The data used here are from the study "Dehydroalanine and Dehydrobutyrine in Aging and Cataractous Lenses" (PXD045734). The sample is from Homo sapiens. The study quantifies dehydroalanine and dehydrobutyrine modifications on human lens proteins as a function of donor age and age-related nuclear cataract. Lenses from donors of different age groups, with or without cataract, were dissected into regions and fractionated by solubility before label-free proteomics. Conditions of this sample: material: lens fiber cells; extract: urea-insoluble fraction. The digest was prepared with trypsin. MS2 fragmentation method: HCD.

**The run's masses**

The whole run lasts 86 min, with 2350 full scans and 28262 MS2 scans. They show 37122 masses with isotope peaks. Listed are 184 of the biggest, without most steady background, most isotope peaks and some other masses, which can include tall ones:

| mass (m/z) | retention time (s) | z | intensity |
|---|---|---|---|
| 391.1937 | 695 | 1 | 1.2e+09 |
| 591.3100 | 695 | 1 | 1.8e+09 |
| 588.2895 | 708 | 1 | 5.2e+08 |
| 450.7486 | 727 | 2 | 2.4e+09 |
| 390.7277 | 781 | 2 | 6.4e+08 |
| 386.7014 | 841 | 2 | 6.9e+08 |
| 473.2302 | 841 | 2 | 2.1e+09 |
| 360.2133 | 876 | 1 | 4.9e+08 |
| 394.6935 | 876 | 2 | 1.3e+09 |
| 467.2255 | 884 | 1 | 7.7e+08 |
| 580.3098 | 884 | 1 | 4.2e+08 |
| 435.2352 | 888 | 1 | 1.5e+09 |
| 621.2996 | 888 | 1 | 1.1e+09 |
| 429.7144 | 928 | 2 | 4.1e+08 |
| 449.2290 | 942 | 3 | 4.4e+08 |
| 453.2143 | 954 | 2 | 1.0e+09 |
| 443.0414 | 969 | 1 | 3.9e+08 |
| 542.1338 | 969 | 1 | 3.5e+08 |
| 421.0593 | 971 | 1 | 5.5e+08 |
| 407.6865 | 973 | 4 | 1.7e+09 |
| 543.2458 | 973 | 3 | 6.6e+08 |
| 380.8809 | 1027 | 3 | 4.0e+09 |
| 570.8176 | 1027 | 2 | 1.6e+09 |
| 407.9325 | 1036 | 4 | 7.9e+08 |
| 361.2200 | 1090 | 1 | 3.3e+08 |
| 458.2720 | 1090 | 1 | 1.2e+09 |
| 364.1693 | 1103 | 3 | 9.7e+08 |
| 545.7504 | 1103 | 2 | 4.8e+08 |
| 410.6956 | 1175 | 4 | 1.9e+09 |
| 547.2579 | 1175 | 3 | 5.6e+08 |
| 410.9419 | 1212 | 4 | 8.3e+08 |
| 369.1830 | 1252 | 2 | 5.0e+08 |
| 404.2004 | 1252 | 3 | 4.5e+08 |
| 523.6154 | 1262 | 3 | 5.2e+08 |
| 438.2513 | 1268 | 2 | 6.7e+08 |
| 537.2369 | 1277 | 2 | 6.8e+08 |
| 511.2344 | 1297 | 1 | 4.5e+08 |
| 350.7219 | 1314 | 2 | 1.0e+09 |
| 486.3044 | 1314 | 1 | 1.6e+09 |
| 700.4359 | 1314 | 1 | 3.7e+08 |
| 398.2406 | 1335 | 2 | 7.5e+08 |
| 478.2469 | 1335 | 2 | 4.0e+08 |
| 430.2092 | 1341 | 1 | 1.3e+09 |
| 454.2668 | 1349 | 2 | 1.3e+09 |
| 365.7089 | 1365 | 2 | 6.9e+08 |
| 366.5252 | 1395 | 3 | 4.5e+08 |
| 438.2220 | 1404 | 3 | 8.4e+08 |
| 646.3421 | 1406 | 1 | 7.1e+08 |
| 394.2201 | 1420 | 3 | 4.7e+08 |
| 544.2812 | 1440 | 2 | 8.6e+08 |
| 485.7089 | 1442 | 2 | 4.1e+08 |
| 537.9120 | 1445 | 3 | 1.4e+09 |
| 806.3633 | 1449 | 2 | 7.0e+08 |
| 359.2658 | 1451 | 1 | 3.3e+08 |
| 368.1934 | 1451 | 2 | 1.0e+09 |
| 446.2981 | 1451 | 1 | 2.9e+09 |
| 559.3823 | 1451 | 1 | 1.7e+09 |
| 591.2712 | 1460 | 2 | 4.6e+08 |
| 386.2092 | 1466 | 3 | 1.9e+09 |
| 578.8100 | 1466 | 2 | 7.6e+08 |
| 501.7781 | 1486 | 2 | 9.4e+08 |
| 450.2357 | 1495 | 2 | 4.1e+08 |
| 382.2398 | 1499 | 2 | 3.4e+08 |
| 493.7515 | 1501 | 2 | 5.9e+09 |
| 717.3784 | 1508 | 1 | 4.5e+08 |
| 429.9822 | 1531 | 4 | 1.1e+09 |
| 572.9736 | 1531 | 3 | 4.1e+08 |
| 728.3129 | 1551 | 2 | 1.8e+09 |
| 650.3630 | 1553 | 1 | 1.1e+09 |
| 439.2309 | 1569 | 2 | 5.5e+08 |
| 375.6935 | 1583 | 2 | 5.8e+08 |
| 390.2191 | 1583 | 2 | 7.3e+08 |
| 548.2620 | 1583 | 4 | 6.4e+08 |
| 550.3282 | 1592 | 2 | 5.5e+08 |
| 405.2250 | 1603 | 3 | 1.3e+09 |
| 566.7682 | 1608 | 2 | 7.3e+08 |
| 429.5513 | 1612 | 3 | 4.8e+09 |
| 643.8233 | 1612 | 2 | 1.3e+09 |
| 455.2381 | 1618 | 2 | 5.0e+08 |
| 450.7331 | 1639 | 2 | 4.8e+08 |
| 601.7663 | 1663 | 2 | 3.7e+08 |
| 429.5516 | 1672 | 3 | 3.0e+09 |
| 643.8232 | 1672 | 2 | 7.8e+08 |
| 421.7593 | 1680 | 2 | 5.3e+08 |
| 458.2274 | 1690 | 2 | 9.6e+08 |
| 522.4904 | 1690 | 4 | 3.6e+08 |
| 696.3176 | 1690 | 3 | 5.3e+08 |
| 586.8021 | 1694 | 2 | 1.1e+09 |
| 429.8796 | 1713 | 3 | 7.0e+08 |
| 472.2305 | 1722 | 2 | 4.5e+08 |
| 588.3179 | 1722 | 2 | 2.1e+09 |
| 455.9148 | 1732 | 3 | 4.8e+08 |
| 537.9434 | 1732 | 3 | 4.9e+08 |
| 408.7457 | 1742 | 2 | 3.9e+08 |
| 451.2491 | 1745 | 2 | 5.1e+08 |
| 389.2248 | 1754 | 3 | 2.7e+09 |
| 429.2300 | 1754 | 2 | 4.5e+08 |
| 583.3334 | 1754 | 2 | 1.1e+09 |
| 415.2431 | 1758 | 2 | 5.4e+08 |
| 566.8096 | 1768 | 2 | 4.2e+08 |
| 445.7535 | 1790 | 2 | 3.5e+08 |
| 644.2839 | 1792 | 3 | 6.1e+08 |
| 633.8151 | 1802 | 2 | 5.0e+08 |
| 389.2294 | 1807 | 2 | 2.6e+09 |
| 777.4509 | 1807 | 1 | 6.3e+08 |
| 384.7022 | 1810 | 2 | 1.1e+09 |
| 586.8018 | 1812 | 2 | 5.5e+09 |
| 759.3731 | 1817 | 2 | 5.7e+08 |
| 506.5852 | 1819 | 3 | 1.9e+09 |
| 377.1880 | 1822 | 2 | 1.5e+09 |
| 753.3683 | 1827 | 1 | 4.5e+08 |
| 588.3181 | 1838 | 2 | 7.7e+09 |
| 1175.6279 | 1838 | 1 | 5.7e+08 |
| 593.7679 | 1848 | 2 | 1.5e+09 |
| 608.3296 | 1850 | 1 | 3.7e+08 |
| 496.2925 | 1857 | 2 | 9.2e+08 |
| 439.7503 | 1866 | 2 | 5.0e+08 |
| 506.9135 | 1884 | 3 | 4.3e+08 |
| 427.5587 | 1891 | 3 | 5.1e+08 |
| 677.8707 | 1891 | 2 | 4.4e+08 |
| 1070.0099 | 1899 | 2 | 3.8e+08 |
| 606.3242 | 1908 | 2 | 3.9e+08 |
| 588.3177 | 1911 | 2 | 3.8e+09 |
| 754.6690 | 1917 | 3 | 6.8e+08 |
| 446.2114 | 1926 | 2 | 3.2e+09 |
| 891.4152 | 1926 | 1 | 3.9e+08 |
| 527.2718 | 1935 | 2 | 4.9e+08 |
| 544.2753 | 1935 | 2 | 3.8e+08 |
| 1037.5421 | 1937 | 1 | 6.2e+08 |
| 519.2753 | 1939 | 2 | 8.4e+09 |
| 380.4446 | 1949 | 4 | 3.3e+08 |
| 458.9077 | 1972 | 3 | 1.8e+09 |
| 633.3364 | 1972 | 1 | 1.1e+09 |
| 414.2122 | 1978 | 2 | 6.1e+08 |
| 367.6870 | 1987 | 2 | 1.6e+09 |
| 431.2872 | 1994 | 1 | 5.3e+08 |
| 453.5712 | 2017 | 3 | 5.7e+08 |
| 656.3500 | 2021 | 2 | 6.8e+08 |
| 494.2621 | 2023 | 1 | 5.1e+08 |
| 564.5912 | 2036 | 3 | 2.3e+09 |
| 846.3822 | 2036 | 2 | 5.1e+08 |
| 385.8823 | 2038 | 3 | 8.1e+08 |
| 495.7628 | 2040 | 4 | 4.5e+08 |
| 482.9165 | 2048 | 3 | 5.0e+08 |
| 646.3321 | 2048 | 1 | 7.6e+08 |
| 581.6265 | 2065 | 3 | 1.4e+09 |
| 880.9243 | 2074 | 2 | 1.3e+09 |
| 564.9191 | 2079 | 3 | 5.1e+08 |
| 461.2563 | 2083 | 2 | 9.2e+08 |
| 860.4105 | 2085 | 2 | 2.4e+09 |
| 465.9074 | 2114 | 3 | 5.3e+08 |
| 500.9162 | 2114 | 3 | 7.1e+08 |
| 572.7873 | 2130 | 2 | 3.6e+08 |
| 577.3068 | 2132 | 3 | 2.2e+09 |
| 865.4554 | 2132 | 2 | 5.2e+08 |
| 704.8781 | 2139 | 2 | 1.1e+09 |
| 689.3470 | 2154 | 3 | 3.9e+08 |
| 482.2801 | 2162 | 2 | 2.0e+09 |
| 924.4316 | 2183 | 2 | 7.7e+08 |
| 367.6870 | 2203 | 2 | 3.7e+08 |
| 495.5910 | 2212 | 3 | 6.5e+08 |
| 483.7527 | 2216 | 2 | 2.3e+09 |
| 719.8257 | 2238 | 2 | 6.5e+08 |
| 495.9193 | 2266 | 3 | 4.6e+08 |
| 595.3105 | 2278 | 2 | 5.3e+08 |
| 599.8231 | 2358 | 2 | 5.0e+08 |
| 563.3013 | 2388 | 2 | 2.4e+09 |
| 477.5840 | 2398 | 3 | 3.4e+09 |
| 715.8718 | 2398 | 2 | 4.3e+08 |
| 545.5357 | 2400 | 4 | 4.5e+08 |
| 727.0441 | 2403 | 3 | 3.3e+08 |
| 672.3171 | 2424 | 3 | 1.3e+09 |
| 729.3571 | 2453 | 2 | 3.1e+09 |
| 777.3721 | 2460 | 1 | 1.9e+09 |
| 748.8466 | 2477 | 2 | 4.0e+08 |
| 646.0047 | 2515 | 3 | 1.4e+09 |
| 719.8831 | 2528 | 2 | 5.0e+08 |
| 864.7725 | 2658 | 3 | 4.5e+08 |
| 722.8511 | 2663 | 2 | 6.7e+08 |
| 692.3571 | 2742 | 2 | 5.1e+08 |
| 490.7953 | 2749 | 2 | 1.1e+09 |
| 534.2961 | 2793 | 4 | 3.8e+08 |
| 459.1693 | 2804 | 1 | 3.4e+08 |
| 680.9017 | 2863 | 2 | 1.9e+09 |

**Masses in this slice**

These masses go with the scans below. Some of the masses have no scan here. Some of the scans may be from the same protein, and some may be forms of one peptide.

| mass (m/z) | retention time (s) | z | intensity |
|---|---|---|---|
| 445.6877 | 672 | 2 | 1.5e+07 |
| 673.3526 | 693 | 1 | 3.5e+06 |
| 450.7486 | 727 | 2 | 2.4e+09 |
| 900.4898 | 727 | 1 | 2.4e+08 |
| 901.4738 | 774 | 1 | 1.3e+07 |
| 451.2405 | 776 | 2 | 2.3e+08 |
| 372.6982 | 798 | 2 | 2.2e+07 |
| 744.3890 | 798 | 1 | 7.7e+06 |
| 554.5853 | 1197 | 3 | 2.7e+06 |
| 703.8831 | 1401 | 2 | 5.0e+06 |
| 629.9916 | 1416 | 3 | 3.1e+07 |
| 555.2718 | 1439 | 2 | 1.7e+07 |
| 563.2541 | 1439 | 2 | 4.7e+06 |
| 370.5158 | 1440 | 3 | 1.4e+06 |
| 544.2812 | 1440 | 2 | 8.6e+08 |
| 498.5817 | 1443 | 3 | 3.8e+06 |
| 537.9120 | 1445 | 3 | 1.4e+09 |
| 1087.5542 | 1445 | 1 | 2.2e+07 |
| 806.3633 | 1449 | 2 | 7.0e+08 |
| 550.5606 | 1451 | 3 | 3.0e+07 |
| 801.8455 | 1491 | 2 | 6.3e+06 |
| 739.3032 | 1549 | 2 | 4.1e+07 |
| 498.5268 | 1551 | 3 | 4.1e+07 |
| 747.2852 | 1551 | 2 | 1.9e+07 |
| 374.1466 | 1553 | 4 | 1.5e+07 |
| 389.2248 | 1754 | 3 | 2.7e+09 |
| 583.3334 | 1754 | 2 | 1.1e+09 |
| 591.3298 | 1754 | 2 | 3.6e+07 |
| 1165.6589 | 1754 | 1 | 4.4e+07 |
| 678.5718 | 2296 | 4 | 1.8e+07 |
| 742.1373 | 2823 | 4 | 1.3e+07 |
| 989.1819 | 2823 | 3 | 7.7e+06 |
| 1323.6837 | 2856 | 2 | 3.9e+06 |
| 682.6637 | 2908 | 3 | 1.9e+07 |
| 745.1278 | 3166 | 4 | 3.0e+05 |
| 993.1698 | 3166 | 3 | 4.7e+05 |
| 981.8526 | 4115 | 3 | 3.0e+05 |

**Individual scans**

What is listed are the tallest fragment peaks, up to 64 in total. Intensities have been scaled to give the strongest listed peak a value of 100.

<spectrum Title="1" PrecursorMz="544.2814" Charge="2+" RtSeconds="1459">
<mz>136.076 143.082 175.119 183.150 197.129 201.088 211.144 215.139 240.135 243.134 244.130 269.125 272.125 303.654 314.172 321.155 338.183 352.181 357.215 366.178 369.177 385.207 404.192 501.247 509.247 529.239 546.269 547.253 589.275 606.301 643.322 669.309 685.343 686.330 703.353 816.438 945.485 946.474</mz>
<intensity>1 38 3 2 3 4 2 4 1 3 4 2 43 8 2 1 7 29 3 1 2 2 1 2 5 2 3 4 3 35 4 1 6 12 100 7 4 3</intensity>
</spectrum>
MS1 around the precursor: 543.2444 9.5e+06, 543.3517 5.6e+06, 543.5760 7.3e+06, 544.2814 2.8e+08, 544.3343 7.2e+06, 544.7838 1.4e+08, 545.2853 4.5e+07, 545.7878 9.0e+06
Leading candidate: AAELPPGNYR
Reliability: confident
Other contenders: none
Labelled peaks: 136.076 (imm Y), 143.082 (b2), 175.119 (y1), 183.150 (internal LP-CO), 201.088 (internal AE), 211.144 (internal LP), 215.139 (internal EL-CO), 243.134 (internal EL), 244.130 (a3), 269.125 (internal PGN), 272.125 (b3), 303.654 (y5²⁺), 314.172 (internal AEL), 321.155 (y2-NH3), 338.183 (y2), 352.181 (y6²⁺), 357.215 (a4), 366.178 (internal PPGN), 385.207 (b4), 509.247 (y4), 529.239 (internal PPGNY), 589.275 (y5-NH3), 606.301 (y5), 686.330 (y6-NH3), 703.353 (y6), 816.438 (y7), 945.485 (y8)

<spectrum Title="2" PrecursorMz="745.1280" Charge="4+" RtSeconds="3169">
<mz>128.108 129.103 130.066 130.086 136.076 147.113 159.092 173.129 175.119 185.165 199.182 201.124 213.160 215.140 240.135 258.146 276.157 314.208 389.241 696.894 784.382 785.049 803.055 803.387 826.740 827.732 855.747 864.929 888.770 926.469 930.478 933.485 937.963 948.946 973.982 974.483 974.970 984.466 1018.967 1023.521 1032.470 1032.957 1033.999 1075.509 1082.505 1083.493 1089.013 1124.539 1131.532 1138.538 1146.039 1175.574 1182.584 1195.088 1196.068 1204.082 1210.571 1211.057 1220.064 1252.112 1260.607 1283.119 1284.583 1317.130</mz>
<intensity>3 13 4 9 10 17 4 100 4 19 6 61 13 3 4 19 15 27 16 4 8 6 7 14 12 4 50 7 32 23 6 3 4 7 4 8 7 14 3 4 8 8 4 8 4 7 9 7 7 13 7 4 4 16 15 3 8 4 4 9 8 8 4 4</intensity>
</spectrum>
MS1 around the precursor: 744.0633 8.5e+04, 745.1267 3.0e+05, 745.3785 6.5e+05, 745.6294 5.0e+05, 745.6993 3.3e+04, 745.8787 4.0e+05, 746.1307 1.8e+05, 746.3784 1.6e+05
Leading candidate: SIIVSAGPWVAFEQSNFRGEMFILEK and a sodium ion in place of a proton (+21.982 Da), position not fixed by the fragments
Reliability: tentative
Other contenders: none
Labelled peaks: 129.103 (y1-H2O), 130.066 (y2-NH3²⁺), 130.086 (y1-NH3), 147.113 (y1), 159.092 (imm W), 173.129 (a2), 185.165 (internal IV-CO), 201.124 (b2), 213.160 (internal IV), 258.146 (y2-H2O), 276.157 (y2), 314.208 (b3), 389.241 (y3), 803.055 (y20³⁺), 803.387 (y20³⁺ isotope), 826.740 (y21³⁺), 855.747 (y22³⁺), 888.770 (y23³⁺), 926.469 (y24³⁺), 948.946 (y15²⁺), 984.466 (y16²⁺), 1033.999 (y17²⁺), 1175.574 (y19²⁺), 1195.088 (y20-H2O²⁺), 1204.082 (y20²⁺), 1283.119 (y22²⁺)

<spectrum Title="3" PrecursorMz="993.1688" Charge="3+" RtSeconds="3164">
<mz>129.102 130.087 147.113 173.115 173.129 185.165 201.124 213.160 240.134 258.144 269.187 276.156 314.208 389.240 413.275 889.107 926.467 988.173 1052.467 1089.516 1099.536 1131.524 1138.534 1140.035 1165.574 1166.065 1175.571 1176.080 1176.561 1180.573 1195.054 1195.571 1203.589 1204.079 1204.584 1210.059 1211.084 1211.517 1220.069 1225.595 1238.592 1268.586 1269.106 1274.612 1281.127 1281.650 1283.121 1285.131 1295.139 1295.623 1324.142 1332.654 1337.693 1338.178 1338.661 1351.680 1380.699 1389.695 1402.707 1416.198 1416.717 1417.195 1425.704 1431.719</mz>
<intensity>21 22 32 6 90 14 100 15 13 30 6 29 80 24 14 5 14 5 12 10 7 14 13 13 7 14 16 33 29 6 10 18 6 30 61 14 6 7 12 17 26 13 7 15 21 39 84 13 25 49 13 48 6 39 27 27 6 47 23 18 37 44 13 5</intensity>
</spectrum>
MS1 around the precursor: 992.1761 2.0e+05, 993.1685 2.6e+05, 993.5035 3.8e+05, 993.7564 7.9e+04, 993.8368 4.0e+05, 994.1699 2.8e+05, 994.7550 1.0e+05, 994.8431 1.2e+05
Leading candidate: SIIVSAGPWVAFEQSNFRGEMFILEK and a sodium ion in place of a proton (+21.982 Da), position not fixed by the fragments
Reliability: tentative
Other contenders: none
Labelled peaks: 129.102 (y1-H2O), 130.087 (y1-NH3), 147.113 (y1), 173.129 (a2), 185.165 (internal IV-CO), 201.124 (b2), 213.160 (internal IV), 258.144 (y2-H2O), 276.156 (y2), 314.208 (b3), 389.240 (y3), 413.275 (b4), 926.467 (y24³⁺), 1099.536 (b20²⁺), 1175.571 (y19²⁺), 1176.080 (y19²⁺ isotope), 1195.571 (y20-NH3²⁺), 1204.079 (y20²⁺), 1204.584 (y20²⁺ isotope), 1238.592 (b22²⁺), 1274.612 (y22-NH3²⁺), 1283.121 (y22²⁺), 1295.139 (b23²⁺), 1324.142 (y23-NH3²⁺), 1332.654 (y23²⁺), 1351.680 (b24²⁺), 1416.198 (b25²⁺)

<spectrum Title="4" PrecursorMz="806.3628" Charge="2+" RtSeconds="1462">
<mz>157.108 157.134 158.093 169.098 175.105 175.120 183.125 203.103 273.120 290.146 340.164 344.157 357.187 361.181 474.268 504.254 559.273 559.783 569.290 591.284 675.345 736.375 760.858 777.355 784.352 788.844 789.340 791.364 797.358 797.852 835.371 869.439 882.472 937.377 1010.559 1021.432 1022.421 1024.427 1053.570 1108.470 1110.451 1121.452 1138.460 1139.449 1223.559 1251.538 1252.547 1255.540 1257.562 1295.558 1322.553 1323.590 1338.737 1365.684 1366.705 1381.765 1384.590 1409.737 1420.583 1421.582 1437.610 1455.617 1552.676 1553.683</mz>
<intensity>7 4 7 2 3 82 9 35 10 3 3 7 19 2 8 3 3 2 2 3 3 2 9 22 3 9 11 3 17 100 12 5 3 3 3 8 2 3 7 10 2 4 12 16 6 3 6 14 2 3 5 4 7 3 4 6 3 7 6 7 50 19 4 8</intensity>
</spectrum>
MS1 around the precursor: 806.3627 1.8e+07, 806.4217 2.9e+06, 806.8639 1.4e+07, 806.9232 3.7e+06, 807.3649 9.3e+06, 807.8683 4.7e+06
Leading candidate: RAEFSGEC(cam)SNLADR
Reliability: confident
Other contenders: none
Labelled peaks: 157.108 (y1-H2O), 158.093 (y1-NH3), 175.120 (y1), 273.120 (y2-NH3), 290.146 (y2), 340.164 (b3-NH3), 344.157 (y3-NH3), 357.187 (b3), 361.181 (y3), 474.268 (y4), 504.254 (b4), 591.284 (b5), 675.345 (y6), 777.355 (b7), 797.358 (precursor-H2O²⁺), 797.852 (precursor-NH3²⁺), 835.371 (y7), 937.377 (b8), 1021.432 (y9), 1024.427 (b9), 1108.470 (y10), 1121.452 (b10-NH3), 1138.460 (b10), 1251.538 (b11), 1255.540 (y11), 1322.553 (b12), 1384.590 (y12), 1420.583 (b13-NH3), 1421.582 (b13-NH3 isotope), 1437.610 (b13), 1455.617 (y13)

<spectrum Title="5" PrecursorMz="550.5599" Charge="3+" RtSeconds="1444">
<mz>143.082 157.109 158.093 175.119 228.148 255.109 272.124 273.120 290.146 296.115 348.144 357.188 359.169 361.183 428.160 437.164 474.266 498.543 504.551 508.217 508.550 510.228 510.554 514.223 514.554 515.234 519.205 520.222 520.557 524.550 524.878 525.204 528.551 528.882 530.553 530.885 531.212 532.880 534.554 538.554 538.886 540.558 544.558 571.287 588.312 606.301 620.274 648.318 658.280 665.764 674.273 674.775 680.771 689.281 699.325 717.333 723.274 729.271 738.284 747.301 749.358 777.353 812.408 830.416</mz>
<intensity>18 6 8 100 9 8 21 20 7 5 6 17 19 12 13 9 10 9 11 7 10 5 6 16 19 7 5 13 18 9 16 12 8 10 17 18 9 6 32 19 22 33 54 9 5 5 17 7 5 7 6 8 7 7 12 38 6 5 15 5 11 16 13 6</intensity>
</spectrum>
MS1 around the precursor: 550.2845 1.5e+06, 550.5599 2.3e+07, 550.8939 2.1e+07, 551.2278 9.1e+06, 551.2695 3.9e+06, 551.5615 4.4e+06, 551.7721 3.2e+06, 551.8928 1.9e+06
Leading candidate: no confident match

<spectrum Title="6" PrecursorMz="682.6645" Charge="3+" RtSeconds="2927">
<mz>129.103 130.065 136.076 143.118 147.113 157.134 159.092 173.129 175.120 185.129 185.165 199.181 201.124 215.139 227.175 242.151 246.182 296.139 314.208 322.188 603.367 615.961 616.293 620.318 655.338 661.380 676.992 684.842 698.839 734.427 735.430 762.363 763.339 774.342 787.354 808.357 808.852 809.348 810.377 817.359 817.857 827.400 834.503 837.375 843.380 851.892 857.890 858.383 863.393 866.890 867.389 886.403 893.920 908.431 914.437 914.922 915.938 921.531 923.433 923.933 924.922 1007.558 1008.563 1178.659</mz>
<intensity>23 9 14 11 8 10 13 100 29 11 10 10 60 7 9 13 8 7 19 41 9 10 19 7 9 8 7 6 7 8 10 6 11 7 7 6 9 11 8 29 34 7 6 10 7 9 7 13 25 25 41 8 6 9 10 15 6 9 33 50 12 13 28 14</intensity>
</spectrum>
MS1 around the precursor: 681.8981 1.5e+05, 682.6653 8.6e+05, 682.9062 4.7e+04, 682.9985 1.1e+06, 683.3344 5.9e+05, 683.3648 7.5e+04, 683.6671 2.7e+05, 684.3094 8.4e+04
Leading candidate: none found

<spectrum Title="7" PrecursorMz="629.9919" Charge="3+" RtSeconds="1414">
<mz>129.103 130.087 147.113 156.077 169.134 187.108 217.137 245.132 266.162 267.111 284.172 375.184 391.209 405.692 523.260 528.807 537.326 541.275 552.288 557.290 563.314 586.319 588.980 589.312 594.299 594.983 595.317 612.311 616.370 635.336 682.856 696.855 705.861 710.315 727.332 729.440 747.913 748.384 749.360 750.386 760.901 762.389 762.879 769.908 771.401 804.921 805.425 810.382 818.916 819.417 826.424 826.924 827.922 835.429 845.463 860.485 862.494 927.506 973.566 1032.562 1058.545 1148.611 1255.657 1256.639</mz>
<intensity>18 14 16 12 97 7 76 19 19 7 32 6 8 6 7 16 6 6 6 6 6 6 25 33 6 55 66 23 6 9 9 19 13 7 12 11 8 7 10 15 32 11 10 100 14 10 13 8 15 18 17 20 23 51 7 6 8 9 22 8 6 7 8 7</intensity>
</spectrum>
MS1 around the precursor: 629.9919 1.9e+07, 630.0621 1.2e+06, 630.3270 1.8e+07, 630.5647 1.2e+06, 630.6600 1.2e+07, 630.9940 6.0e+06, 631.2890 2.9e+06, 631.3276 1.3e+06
Leading candidate: LMSFRPIKM(cam)DAQEHK
Reliability: leaning
Other contenders: LMSFRPIK(cam)MDAQEHK - doubtful
Labelled peaks under the best match: 129.103 (y1-H2O), 130.087 (y1-NH3), 147.113 (y1), 217.137 (a2), 245.132 (b2), 266.162 (y2-H2O), 284.172 (y2), 391.209 (internal SFR), 523.260 (y4-H2O), 541.275 (y4), 594.299 (y5-H2O), 612.311 (y5), 635.336 (b5), 696.855 (y11-NH3²⁺), 710.315 (y6-NH3), 727.332 (y6), 769.908 (y12-H2O²⁺), 973.566 (b8)

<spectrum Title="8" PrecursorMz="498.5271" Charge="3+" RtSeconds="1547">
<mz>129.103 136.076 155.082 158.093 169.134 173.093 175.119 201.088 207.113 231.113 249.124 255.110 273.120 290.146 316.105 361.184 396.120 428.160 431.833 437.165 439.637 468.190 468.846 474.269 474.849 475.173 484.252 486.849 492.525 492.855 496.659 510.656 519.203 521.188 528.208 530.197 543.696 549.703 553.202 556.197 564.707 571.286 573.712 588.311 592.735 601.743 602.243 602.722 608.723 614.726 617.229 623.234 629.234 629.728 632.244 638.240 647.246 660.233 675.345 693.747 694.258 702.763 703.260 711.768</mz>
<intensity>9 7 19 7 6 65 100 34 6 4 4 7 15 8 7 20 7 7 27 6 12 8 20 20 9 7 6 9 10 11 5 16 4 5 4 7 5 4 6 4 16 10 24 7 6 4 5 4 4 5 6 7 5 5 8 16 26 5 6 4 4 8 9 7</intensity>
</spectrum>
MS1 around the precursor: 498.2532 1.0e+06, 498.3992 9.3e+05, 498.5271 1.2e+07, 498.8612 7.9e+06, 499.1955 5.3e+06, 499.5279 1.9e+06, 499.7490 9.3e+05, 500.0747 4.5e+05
Compared with scan 4, this peptide measures about 118.15 Da lighter. The peaks in common include that scan's y1, y2, y3, y4 and y6.
Leading candidate: AEFSGEC(cam)SNLADR with a calcium ion in place of two protons (+37.947 Da) (unlocalised)
Reliability: fairly confident
Other contenders: none
Labelled peaks: 158.093 (y1-NH3), 173.093 (a2), 175.119 (y1), 201.088 (b2), 273.120 (y2-NH3), 290.146 (y2), 361.184 (y3), 431.833 (y11³⁺), 474.269 (y4), 474.849 (y12³⁺), 492.525 (precursor-H2O³⁺), 492.855 (precursor-NH3³⁺), 521.188 (y9-H2O²⁺), 530.197 (y9²⁺), 564.707 (y10-H2O²⁺), 571.286 (y5-NH3), 573.712 (y10²⁺), 588.311 (y5), 638.240 (y11-H2O²⁺), 647.246 (y11²⁺), 675.345 (y6), 702.763 (y12-H2O²⁺), 703.260 (y12-NH3²⁺), 711.768 (y12²⁺)

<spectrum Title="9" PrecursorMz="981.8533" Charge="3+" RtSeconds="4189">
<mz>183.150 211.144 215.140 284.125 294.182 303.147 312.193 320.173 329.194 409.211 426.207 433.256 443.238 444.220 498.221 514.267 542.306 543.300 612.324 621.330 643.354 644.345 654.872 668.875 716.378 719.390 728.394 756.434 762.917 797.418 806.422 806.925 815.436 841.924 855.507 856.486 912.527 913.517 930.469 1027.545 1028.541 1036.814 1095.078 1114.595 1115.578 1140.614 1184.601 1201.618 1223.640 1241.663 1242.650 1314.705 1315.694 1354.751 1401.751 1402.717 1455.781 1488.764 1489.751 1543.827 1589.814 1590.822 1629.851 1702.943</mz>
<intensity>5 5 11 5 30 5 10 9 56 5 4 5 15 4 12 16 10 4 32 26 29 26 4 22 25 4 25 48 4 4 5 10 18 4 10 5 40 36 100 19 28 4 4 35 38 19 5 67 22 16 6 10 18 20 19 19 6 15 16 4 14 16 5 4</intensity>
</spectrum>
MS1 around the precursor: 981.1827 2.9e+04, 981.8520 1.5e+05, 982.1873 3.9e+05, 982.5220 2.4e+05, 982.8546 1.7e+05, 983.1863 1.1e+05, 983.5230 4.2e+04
Leading candidate: YRIPADVDPLTITSSLSSDGVLTVNGPR
Reliability: confident
Other contenders: none
Labelled peaks: 183.150 (internal IP-CO), 211.144 (internal IP), 215.140 (internal LT), 284.125 (internal PAD), 294.182 (internal PLT-H2O), 303.147 (b2-NH3), 312.193 (internal PLT), 320.173 (b2), 329.194 (y3), 426.207 (y4-NH3), 433.256 (b3), 443.238 (y4), 498.221 (internal PADVD), 514.267 (b9²⁺), 542.306 (y5), 612.324 (b11-H2O²⁺), 621.330 (b11²⁺), 643.354 (y6), 668.875 (b12-H2O²⁺), 716.378 (b6), 719.390 (b13-H2O²⁺), 728.394 (b13²⁺), 756.434 (y7), 762.917 (b14-H2O²⁺), 806.422 (b15-H2O²⁺), 806.925 (b15-NH3²⁺), 815.436 (b7), 855.507 (y8), 912.527 (y9), 930.469 (b8), 1027.545 (y10), 1114.595 (y11), 1140.614 (b10), 1184.601 (y12-NH3), 1201.618 (y12), 1223.640 (b11-H2O), 1241.663 (b11), 1242.650 (b24-NH3²⁺), 1314.705 (y13), 1354.751 (b12), 1401.751 (y14), 1455.781 (b13), 1488.764 (y15), 1589.814 (y16), 1590.822 (y16 isotope), 1629.851 (b15)

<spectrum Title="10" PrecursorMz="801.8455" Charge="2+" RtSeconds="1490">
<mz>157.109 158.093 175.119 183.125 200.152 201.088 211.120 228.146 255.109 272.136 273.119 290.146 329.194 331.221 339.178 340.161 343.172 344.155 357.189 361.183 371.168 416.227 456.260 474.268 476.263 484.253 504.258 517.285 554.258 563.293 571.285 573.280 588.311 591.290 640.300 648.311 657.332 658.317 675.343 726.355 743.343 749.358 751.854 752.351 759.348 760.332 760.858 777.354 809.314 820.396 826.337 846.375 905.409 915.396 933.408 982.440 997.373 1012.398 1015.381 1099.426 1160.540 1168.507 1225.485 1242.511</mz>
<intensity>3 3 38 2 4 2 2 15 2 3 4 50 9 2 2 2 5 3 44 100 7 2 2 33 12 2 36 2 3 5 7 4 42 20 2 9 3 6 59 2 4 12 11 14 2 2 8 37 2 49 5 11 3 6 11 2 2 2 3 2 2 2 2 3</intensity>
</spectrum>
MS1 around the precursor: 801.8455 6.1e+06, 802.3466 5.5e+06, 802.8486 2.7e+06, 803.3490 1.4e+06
Relative to scan 4, the neutral mass is about 9.03 Da lighter. Recurring here: scan 4's b4, b5, b7, y1, y2, y3, y4 and y6. Moved by the same mass: scan 4's b9 to 1015.381, b11 to 1242.511, y7 to 826.337, y9 to 1012.398, y10 to 1099.426.
Leading candidate: RAEFSGEC(triox)SNLADR
Reliability: fairly confident
Other contenders: none
Labelled peaks: 157.109 (y1-H2O), 158.093 (y1-NH3), 175.119 (y1), 200.152 (a2), 201.088 (internal AE), 211.120 (b2-NH3), 228.146 (b2), 272.136 (y2-H2O), 273.119 (y2-NH3), 290.146 (y2), 329.194 (a3), 339.178 (b3-H2O), 340.161 (b3-NH3), 343.172 (y3-H2O), 344.155 (y3-NH3), 357.189 (b3), 361.183 (y3), 456.260 (y4-H2O), 474.268 (y4), 476.263 (a4), 504.258 (b4), 563.293 (a5), 571.285 (y5-NH3), 573.280 (b5-H2O), 588.311 (y5), 591.290 (b5), 648.311 (b6), 657.332 (y6-H2O), 658.317 (y6-NH3), 675.343 (y6), 749.358 (a7), 759.348 (b7-H2O), 760.332 (b7-NH3), 777.354 (b7), 809.314 (y7-NH3), 826.337 (y7), 997.373 (b9-H2O), 1012.398 (y9), 1015.381 (b9), 1099.426 (y10), 1225.485 (b11-NH3), 1242.511 (b11)

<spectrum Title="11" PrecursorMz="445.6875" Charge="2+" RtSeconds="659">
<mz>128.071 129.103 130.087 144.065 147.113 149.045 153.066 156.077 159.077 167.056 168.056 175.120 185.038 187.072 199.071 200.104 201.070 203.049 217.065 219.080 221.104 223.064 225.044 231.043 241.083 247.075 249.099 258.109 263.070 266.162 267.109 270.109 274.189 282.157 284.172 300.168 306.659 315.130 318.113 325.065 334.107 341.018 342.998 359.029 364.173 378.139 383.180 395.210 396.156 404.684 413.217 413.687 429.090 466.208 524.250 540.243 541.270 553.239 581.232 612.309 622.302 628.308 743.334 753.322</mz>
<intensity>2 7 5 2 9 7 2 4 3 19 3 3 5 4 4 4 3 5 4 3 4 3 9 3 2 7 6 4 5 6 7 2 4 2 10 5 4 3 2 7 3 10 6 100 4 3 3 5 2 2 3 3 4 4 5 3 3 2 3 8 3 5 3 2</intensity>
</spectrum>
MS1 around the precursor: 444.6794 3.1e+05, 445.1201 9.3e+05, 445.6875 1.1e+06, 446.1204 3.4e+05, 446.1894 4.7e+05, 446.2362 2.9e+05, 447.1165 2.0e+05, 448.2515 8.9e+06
Leading candidate: no reliable match

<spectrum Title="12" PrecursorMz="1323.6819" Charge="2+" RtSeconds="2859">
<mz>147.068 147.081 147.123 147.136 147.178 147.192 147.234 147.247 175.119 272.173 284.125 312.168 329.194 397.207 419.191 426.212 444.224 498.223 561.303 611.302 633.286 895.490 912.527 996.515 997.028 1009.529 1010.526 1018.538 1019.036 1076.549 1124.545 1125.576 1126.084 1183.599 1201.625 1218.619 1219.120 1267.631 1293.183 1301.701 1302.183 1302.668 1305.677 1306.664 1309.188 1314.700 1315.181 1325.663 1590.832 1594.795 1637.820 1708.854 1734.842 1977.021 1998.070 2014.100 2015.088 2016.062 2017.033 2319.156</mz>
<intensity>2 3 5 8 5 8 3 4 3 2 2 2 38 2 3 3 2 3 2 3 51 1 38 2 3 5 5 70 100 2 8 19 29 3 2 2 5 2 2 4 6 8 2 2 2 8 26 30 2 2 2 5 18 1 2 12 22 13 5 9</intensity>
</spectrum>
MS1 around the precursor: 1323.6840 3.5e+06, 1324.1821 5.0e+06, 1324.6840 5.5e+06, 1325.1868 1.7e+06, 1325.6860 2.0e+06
Leading candidate: IPADVDPLTITSSLSSDGVLTVNGPR, carrying a sodium ion in place of a proton (+21.982 Da) at an undetermined site
Reliability: tentative
Other contenders: none
Labelled peaks: 175.119 (y1), 272.173 (y2), 312.168 (y3-NH3), 329.194 (y3), 419.191 (b4), 426.212 (y4-NH3), 633.286 (b6), 912.527 (y9), 1010.526 (y10-NH3), 1183.599 (y12-H2O), 1201.625 (y12), 1218.619 (y24²⁺), 1219.120 (y24²⁺ isotope), 1314.700 (y13), 1315.181 (precursor-NH3²⁺), 1734.842 (b17), 2014.100 (y20), 2015.088 (y20 isotope)

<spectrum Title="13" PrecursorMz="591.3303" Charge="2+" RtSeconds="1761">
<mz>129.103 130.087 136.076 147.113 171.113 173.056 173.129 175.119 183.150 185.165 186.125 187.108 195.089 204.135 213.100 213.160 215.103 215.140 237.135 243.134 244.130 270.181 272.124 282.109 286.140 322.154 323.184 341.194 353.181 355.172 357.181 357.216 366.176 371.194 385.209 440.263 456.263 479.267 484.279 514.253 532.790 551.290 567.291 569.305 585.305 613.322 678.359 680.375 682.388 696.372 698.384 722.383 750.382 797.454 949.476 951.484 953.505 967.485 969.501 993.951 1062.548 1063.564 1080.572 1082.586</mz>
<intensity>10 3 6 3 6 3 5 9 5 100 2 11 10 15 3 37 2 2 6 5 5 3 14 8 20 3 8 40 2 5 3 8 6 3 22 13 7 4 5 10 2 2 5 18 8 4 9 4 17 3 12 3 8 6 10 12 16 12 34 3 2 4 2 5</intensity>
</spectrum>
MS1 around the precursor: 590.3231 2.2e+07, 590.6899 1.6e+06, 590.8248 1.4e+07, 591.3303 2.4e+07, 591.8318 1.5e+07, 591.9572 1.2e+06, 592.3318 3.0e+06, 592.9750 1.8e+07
Leading candidate: unidentified

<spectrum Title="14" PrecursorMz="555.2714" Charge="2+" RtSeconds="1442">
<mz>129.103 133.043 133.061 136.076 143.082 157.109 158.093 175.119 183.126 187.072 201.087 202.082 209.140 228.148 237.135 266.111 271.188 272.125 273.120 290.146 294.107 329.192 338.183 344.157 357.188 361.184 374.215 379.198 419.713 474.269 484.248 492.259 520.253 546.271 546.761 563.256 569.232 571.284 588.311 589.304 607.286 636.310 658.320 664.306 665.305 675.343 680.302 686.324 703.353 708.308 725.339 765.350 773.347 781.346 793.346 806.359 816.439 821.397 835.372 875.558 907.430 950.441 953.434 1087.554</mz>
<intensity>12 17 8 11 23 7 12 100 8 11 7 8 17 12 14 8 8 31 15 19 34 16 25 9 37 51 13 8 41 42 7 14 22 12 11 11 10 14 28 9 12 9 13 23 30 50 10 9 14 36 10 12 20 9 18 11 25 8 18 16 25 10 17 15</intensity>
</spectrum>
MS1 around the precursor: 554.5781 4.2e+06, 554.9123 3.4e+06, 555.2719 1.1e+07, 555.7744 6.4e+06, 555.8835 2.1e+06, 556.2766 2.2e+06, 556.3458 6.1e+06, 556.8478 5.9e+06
Against scan 1, the neutral mass is about 21.98 Da heavier. Shared peaks include that scan's b2, y1, y2, y6 and y7. Moved by the same mass: scan 1's b3 to 294.107.
Leading candidate: AAELPPGNYR plus a sodium ion in place of a proton (+21.982 Da), site not determined
Reliability: fairly confident
Other contenders: none
Labelled peaks: 136.076 (imm Y), 143.082 (b2), 157.109 (y1-H2O), 158.093 (y1-NH3), 175.119 (y1), 266.111 (a3), 294.107 (b3), 338.183 (y2), 546.271 (precursor-H2O²⁺), 546.761 (precursor-NH3²⁺), 658.320 (b7), 686.324 (y6-NH3), 703.353 (y6), 816.439 (y7), 950.441 (y8-NH3)

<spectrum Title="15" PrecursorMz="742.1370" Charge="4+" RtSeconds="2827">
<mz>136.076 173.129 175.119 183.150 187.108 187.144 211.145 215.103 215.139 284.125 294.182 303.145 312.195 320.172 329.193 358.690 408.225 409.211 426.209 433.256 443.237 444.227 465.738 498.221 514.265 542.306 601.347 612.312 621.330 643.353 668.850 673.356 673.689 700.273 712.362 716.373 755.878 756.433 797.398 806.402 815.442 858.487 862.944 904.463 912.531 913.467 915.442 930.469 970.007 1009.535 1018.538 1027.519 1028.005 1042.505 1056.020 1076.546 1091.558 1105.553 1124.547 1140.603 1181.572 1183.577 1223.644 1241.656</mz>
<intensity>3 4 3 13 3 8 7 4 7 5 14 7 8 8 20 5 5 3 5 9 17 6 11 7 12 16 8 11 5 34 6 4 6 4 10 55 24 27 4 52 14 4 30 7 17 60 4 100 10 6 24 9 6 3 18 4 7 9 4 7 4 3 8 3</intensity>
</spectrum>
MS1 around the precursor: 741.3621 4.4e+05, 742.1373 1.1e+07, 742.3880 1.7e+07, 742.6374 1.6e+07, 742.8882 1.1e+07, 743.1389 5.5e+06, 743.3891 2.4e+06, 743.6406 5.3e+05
Against scan 9, this peptide measures about 21.98 Da heavier. Shared peaks include that scan's b11, b11²⁺, y3, y4, y5, y6, y7 and y9.
Leading candidate: YRIPADVDPLTITSSLSSDGVLTVNGPR with a sodium ion in place of a proton (+21.982 Da) (unlocalised)
Reliability: fairly confident
Other contenders: none
Labelled peaks: 136.076 (imm Y), 175.119 (y1), 183.150 (internal IP-CO), 187.108 (internal DV-CO), 187.144 (internal LT-CO), 211.145 (internal IP), 215.103 (internal DV), 215.139 (internal LT), 284.125 (internal PAD), 294.182 (internal PLT-H2O), 303.145 (b2-NH3), 312.195 (internal PLT), 320.172 (b2), 329.193 (y3), 358.690 (b6²⁺), 408.225 (b7²⁺), 426.209 (y4-NH3), 433.256 (b3), 443.237 (y4), 465.738 (b8²⁺), 498.221 (internal PADVD), 514.265 (b9²⁺), 542.306 (y5), 601.347 (b5), 621.330 (b11²⁺), 643.353 (y6), 668.850 (y13²⁺), 712.362 (y14²⁺), 716.373 (b6), 755.878 (y15²⁺), 756.433 (y7), 797.398 (y16-H2O²⁺), 806.402 (y16²⁺), 815.442 (b7), 862.944 (y17²⁺), 904.463 (y18-H2O²⁺), 912.531 (y9), 913.467 (y18²⁺), 930.469 (b8), 970.007 (y19²⁺), 1009.535 (y20-H2O²⁺), 1018.538 (y20²⁺), 1027.519 (b9), 1056.020 (b20²⁺), 1105.553 (b21²⁺), 1140.603 (b10), 1223.644 (b11-H2O), 1241.656 (b11)

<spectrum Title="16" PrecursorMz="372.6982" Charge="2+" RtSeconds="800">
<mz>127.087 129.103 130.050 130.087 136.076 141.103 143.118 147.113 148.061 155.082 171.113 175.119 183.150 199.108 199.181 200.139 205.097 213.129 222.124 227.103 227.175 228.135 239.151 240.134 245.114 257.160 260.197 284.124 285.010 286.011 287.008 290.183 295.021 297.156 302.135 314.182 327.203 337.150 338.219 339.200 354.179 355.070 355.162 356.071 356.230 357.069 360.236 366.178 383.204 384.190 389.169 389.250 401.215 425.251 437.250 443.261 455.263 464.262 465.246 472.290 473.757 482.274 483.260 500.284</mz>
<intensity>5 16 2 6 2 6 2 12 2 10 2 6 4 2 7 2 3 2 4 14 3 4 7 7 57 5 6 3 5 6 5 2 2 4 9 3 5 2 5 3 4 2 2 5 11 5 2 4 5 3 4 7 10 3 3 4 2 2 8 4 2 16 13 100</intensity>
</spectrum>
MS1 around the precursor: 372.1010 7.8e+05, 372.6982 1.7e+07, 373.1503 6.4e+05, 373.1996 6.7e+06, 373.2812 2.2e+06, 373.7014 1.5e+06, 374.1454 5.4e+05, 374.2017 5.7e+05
Leading candidate: KQVSGPE
Reliability: confident
Other contenders: none
Labelled peaks: 127.087 (internal GP-CO), 130.050 (y1-H2O), 148.061 (y1), 155.082 (internal GP), 200.139 (internal QV-CO), 213.129 (b4-H2O²⁺), 227.103 (y2-H2O), 228.135 (internal QV), 239.151 (b2-H2O), 240.134 (b2-NH3), 245.114 (y2), 257.160 (b2), 284.124 (y3-H2O), 302.135 (y3), 338.219 (b3-H2O), 339.200 (b3-NH3), 356.230 (b3), 389.169 (y4), 425.251 (b4-H2O), 443.261 (b4), 472.290 (a5), 482.274 (b5-H2O), 483.260 (b5-NH3), 500.284 (b5)

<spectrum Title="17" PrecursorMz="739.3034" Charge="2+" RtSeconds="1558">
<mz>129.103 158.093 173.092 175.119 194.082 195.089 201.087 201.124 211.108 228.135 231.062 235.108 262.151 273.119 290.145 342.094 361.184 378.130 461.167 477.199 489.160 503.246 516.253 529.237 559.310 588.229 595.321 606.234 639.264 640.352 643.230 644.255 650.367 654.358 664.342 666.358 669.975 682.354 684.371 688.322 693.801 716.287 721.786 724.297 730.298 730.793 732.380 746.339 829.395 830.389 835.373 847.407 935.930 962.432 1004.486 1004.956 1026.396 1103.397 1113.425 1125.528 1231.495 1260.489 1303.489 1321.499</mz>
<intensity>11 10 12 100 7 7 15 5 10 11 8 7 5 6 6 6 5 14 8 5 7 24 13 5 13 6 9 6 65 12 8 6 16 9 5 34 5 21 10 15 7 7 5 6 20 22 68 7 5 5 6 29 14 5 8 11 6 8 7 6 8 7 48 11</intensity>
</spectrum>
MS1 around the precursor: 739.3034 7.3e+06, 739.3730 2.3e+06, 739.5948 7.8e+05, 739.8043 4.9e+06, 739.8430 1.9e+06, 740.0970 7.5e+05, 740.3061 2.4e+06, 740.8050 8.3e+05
Leading candidate: AEFSGEC(cam)SNLADR with a sodium ion in place of a proton (+21.982 Da); the site is not settled
Reliability: tentative
Other contenders: none
Labelled peaks: 158.093 (y1-NH3), 173.092 (a2), 175.119 (y1), 201.087 (b2), 273.119 (y2-NH3), 290.145 (y2), 361.184 (y3), 639.264 (y11²⁺), 643.230 (b6), 730.298 (precursor-H2O²⁺), 730.793 (precursor-NH3²⁺), 835.373 (y7), 1026.396 (y9-NH3), 1113.425 (y10-NH3), 1260.489 (y11-NH3), 1303.489 (b12)

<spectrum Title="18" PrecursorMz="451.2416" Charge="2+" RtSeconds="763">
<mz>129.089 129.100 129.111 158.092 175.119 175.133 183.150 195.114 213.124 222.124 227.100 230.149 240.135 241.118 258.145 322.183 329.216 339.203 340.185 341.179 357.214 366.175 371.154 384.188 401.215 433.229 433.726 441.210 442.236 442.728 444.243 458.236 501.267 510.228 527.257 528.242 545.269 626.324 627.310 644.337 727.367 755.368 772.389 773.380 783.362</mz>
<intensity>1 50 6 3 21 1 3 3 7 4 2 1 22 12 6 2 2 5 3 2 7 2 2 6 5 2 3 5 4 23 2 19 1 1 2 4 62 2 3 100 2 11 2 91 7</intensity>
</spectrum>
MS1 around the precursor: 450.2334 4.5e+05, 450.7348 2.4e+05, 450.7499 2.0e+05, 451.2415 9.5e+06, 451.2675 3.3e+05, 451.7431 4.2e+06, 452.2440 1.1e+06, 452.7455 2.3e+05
Leading candidate: KQ(deam)VSGPER
Reliability: confident
Other contenders: none
Labelled peaks: 158.092 (y1-NH3), 175.119 (y1), 230.149 (a2), 240.135 (b2-H2O), 241.118 (b2-NH3), 258.145 (b2), 329.216 (a3), 339.203 (b3-H2O), 340.185 (b3-NH3), 357.214 (b3), 371.154 (internal SGPE), 384.188 (y3-NH3), 401.215 (y3), 441.210 (y4-NH3), 442.236 (precursor-H2O²⁺), 442.728 (precursor-NH3²⁺), 444.243 (b4), 458.236 (y4), 501.267 (b5), 527.257 (y5-H2O), 528.242 (y5-NH3), 545.269 (y5), 626.324 (y6-H2O), 627.310 (y6-NH3), 644.337 (y6), 727.367 (b7), 755.368 (y7-H2O), 773.380 (y7)

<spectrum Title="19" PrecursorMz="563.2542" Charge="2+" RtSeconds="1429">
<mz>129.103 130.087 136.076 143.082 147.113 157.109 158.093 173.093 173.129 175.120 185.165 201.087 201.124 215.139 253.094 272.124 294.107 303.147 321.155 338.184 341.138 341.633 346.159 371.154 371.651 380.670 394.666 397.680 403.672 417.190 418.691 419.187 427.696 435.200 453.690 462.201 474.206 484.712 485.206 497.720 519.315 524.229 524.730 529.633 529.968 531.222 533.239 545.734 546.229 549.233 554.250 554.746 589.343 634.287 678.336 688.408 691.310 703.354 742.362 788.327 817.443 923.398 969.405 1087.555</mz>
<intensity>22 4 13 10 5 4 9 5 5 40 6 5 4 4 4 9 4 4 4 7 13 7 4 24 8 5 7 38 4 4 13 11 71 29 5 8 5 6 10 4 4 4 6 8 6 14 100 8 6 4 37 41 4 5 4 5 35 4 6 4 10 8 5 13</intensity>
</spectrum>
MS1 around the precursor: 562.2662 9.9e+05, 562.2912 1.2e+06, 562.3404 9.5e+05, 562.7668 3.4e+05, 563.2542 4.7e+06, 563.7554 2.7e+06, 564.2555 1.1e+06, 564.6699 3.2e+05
Leading candidate: unassigned

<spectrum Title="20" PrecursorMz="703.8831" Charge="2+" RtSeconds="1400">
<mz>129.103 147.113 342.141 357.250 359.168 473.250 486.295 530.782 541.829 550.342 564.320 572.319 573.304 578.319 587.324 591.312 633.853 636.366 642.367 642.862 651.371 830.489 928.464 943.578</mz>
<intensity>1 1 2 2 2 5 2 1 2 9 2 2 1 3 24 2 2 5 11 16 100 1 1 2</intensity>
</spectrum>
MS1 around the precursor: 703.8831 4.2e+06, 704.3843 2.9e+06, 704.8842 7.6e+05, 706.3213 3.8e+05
Leading candidate: SDRLM(cam)SFRPIK
Reliability: doubtful
Other contenders: none
Labelled peaks: 129.103 (y1-H2O), 147.113 (y1), 342.141 (b3-NH3), 357.250 (y3), 359.168 (b3), 651.371 (y10-H2O²⁺)

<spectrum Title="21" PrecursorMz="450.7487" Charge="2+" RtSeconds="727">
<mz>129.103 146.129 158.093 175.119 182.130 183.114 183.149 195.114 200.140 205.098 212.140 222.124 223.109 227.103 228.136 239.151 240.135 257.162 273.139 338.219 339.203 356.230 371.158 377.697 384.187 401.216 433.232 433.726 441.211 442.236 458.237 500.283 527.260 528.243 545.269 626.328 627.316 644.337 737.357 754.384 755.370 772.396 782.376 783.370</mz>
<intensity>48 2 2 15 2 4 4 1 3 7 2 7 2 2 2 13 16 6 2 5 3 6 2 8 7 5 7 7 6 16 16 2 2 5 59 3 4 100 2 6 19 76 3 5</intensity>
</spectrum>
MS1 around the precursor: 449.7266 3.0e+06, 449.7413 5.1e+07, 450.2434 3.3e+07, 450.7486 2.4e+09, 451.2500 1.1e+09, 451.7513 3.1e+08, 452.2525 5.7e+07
Against scan 18, this peptide measures about 0.99 Da lighter. Shared peaks include scan 18's y1, y3, y4, y5 and y6. Shifted by that mass: that scan's b2 to 257.162, b3 to 356.230, b5 to 500.283, y7 to 772.396.
Leading candidate: KQVSGPER
Reliability: confident
Other contenders: none
Labelled peaks: 158.093 (y1-NH3), 175.119 (y1), 200.140 (internal QV-CO), 227.103 (internal PE), 228.136 (internal QV), 239.151 (b2-H2O), 240.135 (b2-NH3), 257.162 (b2), 273.139 (y5²⁺), 338.219 (b3-H2O), 339.203 (b3-NH3), 356.230 (b3), 371.158 (internal SGPE), 377.697 (y7-H2O²⁺), 384.187 (y3-NH3), 401.216 (y3), 441.211 (y4-NH3), 442.236 (precursor-NH3²⁺), 458.237 (y4), 500.283 (b5), 527.260 (y5-H2O), 528.243 (y5-NH3), 545.269 (y5), 626.328 (y6-H2O), 627.316 (y6-NH3), 644.337 (y6), 754.384 (y7-H2O), 755.370 (y7-NH3), 772.396 (y7)

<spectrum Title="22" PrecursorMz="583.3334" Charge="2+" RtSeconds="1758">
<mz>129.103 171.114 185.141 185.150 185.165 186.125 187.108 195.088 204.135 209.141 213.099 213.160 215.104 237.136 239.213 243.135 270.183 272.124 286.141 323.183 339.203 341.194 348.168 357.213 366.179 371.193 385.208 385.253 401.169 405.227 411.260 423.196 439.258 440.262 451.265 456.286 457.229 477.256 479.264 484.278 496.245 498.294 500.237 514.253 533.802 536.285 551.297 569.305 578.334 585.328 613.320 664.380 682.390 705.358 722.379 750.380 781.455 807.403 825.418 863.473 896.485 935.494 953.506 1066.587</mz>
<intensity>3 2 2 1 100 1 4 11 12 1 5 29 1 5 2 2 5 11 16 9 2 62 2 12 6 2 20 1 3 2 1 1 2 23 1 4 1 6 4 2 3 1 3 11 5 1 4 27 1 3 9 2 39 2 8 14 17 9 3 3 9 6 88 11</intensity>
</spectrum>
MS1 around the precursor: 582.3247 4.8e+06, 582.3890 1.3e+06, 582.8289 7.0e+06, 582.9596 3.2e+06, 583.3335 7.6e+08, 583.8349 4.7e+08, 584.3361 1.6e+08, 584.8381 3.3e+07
Leading candidate: VLGDVIEVHGK
Reliability: confident
Other contenders: none
Labelled peaks: 129.103 (y1-H2O), 171.114 (internal LG), 185.165 (a2), 186.125 (y2-H2O), 187.108 (y2-NH3), 195.088 (internal HG), 204.135 (y2), 209.141 (internal VH-CO), 213.160 (b2), 215.104 (internal DV), 237.136 (internal VH), 243.135 (internal IE), 270.183 (b3), 272.124 (internal GDV), 286.141 (internal LGD), 323.183 (y3-H2O), 341.194 (y3), 348.168 (internal EVH-H2O), 357.213 (a4), 366.179 (internal EVH), 385.208 (b4), 423.196 (internal EVHG), 440.262 (y4), 456.286 (a5), 457.229 (internal DVIE), 477.256 (y9²⁺), 479.264 (internal IEVH), 484.278 (b5), 533.802 (y10²⁺), 551.297 (y5-H2O), 569.305 (y5), 664.380 (y6-H2O), 682.390 (y6), 781.455 (y7), 896.485 (y8), 935.494 (y9-H2O), 953.506 (y9), 1066.587 (y10)

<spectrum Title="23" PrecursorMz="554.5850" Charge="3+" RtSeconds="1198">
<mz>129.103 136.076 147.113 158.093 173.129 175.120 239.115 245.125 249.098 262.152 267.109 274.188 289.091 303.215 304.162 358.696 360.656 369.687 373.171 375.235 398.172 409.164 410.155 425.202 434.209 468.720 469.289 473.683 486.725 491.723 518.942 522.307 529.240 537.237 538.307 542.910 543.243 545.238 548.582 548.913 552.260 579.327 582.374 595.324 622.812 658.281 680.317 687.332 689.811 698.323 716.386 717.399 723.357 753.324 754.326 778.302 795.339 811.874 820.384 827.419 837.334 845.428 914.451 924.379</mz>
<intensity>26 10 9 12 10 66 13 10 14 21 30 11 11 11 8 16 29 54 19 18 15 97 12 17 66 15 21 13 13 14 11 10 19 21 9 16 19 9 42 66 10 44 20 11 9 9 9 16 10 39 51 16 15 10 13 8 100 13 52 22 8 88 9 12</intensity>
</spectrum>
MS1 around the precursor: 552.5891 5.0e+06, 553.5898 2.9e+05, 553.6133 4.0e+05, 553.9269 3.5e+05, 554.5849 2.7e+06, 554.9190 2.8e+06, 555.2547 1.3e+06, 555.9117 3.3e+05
Leading candidate: not identified

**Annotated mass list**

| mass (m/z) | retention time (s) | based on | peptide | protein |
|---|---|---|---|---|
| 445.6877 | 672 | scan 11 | unlabelled | - |
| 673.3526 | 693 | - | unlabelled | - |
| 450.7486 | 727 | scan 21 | KQVSGPER | CRYAB |
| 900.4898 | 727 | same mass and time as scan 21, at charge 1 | KQVSGPER | CRYAB |
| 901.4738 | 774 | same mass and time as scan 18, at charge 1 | KQ(deam)VSGPER | CRYAB |
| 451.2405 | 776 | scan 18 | KQ(deam)VSGPER | CRYAB |
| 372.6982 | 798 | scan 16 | KQVSGPE | CRYAB |
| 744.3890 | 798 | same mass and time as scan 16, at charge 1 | KQVSGPE | CRYAB |
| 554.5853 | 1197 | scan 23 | unlabelled | - |
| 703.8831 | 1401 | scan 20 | SDRLM(cam)SFRPIK (only a guess) | CRYBB1, if the peptide is right |
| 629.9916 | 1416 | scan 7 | LMSFRPIKM(cam)DAQEHK (uncertain) | CRYBB1, if the peptide is right |
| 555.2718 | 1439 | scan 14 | AAELPPGNYR plus a sodium ion in place of a proton (+21.982 Da), site not determined | CRYBB1 |
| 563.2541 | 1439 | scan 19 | unlabelled | - |
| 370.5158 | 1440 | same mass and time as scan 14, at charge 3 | AAELPPGNYR and a sodium ion in place of a proton (+21.982 Da), position not fixed by the fragments | CRYBB1 |
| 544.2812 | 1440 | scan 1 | AAELPPGNYR | CRYBB1 |
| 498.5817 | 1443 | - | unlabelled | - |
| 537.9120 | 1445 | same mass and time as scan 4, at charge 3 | RAEFSGEC(cam)SNLADR | CRYBB1 |
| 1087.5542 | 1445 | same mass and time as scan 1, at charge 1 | AAELPPGNYR | CRYBB1 |
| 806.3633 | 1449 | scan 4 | RAEFSGEC(cam)SNLADR | CRYBB1 |
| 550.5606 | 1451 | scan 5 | unlabelled | - |
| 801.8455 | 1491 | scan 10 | RAEFSGEC(triox)SNLADR | CRYBB1 |
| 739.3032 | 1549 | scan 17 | AEFSGEC(cam)SNLADR, carrying a sodium ion in place of a proton (+21.982 Da) at an undetermined site (only a guess) | CRYBB1, if the peptide is right |
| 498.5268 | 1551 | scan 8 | AEFSGEC(cam)SNLADR + a calcium ion in place of two protons (+37.947 Da) (site open) | CRYBB1 |
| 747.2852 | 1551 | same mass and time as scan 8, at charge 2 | AEFSGEC(cam)SNLADR + a calcium ion in place of two protons (+37.947 Da) (site open) | CRYBB1 |
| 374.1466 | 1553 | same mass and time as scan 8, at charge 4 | AEFSGEC(cam)SNLADR, carrying a calcium ion in place of two protons (+37.947 Da) at an undetermined site | CRYBB1 |
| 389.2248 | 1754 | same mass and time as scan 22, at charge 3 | VLGDVIEVHGK | CRYAB |
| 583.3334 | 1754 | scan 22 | VLGDVIEVHGK | CRYAB |
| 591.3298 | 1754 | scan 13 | unlabelled | - |
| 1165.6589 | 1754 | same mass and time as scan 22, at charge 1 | VLGDVIEVHGK | CRYAB |
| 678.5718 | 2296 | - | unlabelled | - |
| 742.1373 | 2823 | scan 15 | YRIPADVDPLTITSSLSSDGVLTVNGPR and a sodium ion in place of a proton (+21.982 Da), position not fixed by the fragments | CRYAB |
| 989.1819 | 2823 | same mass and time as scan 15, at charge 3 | YRIPADVDPLTITSSLSSDGVLTVNGPR and a sodium ion in place of a proton (+21.982 Da), position not fixed by the fragments | CRYAB |
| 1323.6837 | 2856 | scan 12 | IPADVDPLTITSSLSSDGVLTVNGPR with a sodium ion in place of a proton (+21.982 Da) (unlocalised) (only a guess) | CRYAB, if the peptide is right |
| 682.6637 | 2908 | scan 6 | unlabelled | - |
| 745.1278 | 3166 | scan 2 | SIIVSAGPWVAFEQSNFRGEMFILEK plus a sodium ion in place of a proton (+21.982 Da), site not determined (only a guess) | CRYBB1, if the peptide is right |
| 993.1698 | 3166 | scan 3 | SIIVSAGPWVAFEQSNFRGEMFILEK and a sodium ion in place of a proton (+21.982 Da), position not fixed by the fragments (only a guess) | CRYBB1, if the peptide is right |
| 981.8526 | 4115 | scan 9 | YRIPADVDPLTITSSLSSDGVLTVNGPR | CRYAB |

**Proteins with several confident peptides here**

- Scans 1, 4, 8, 10 and 14: 3 peptides of Beta-crystallin B1 (CRYBB1, P53674). These scans cover residues 51-60 and 73-86 of its 252 residues. Scans 2, 3, 7, 17 and 20 may belong here too.
- Scans 9, 15, 16, 18, 21 and 22: 4 peptides of Alpha-crystallin B chain (CRYAB, P02511). These scans cover residues 93-103 and 122-157 of its 175 residues. Scan 12 may belong here too.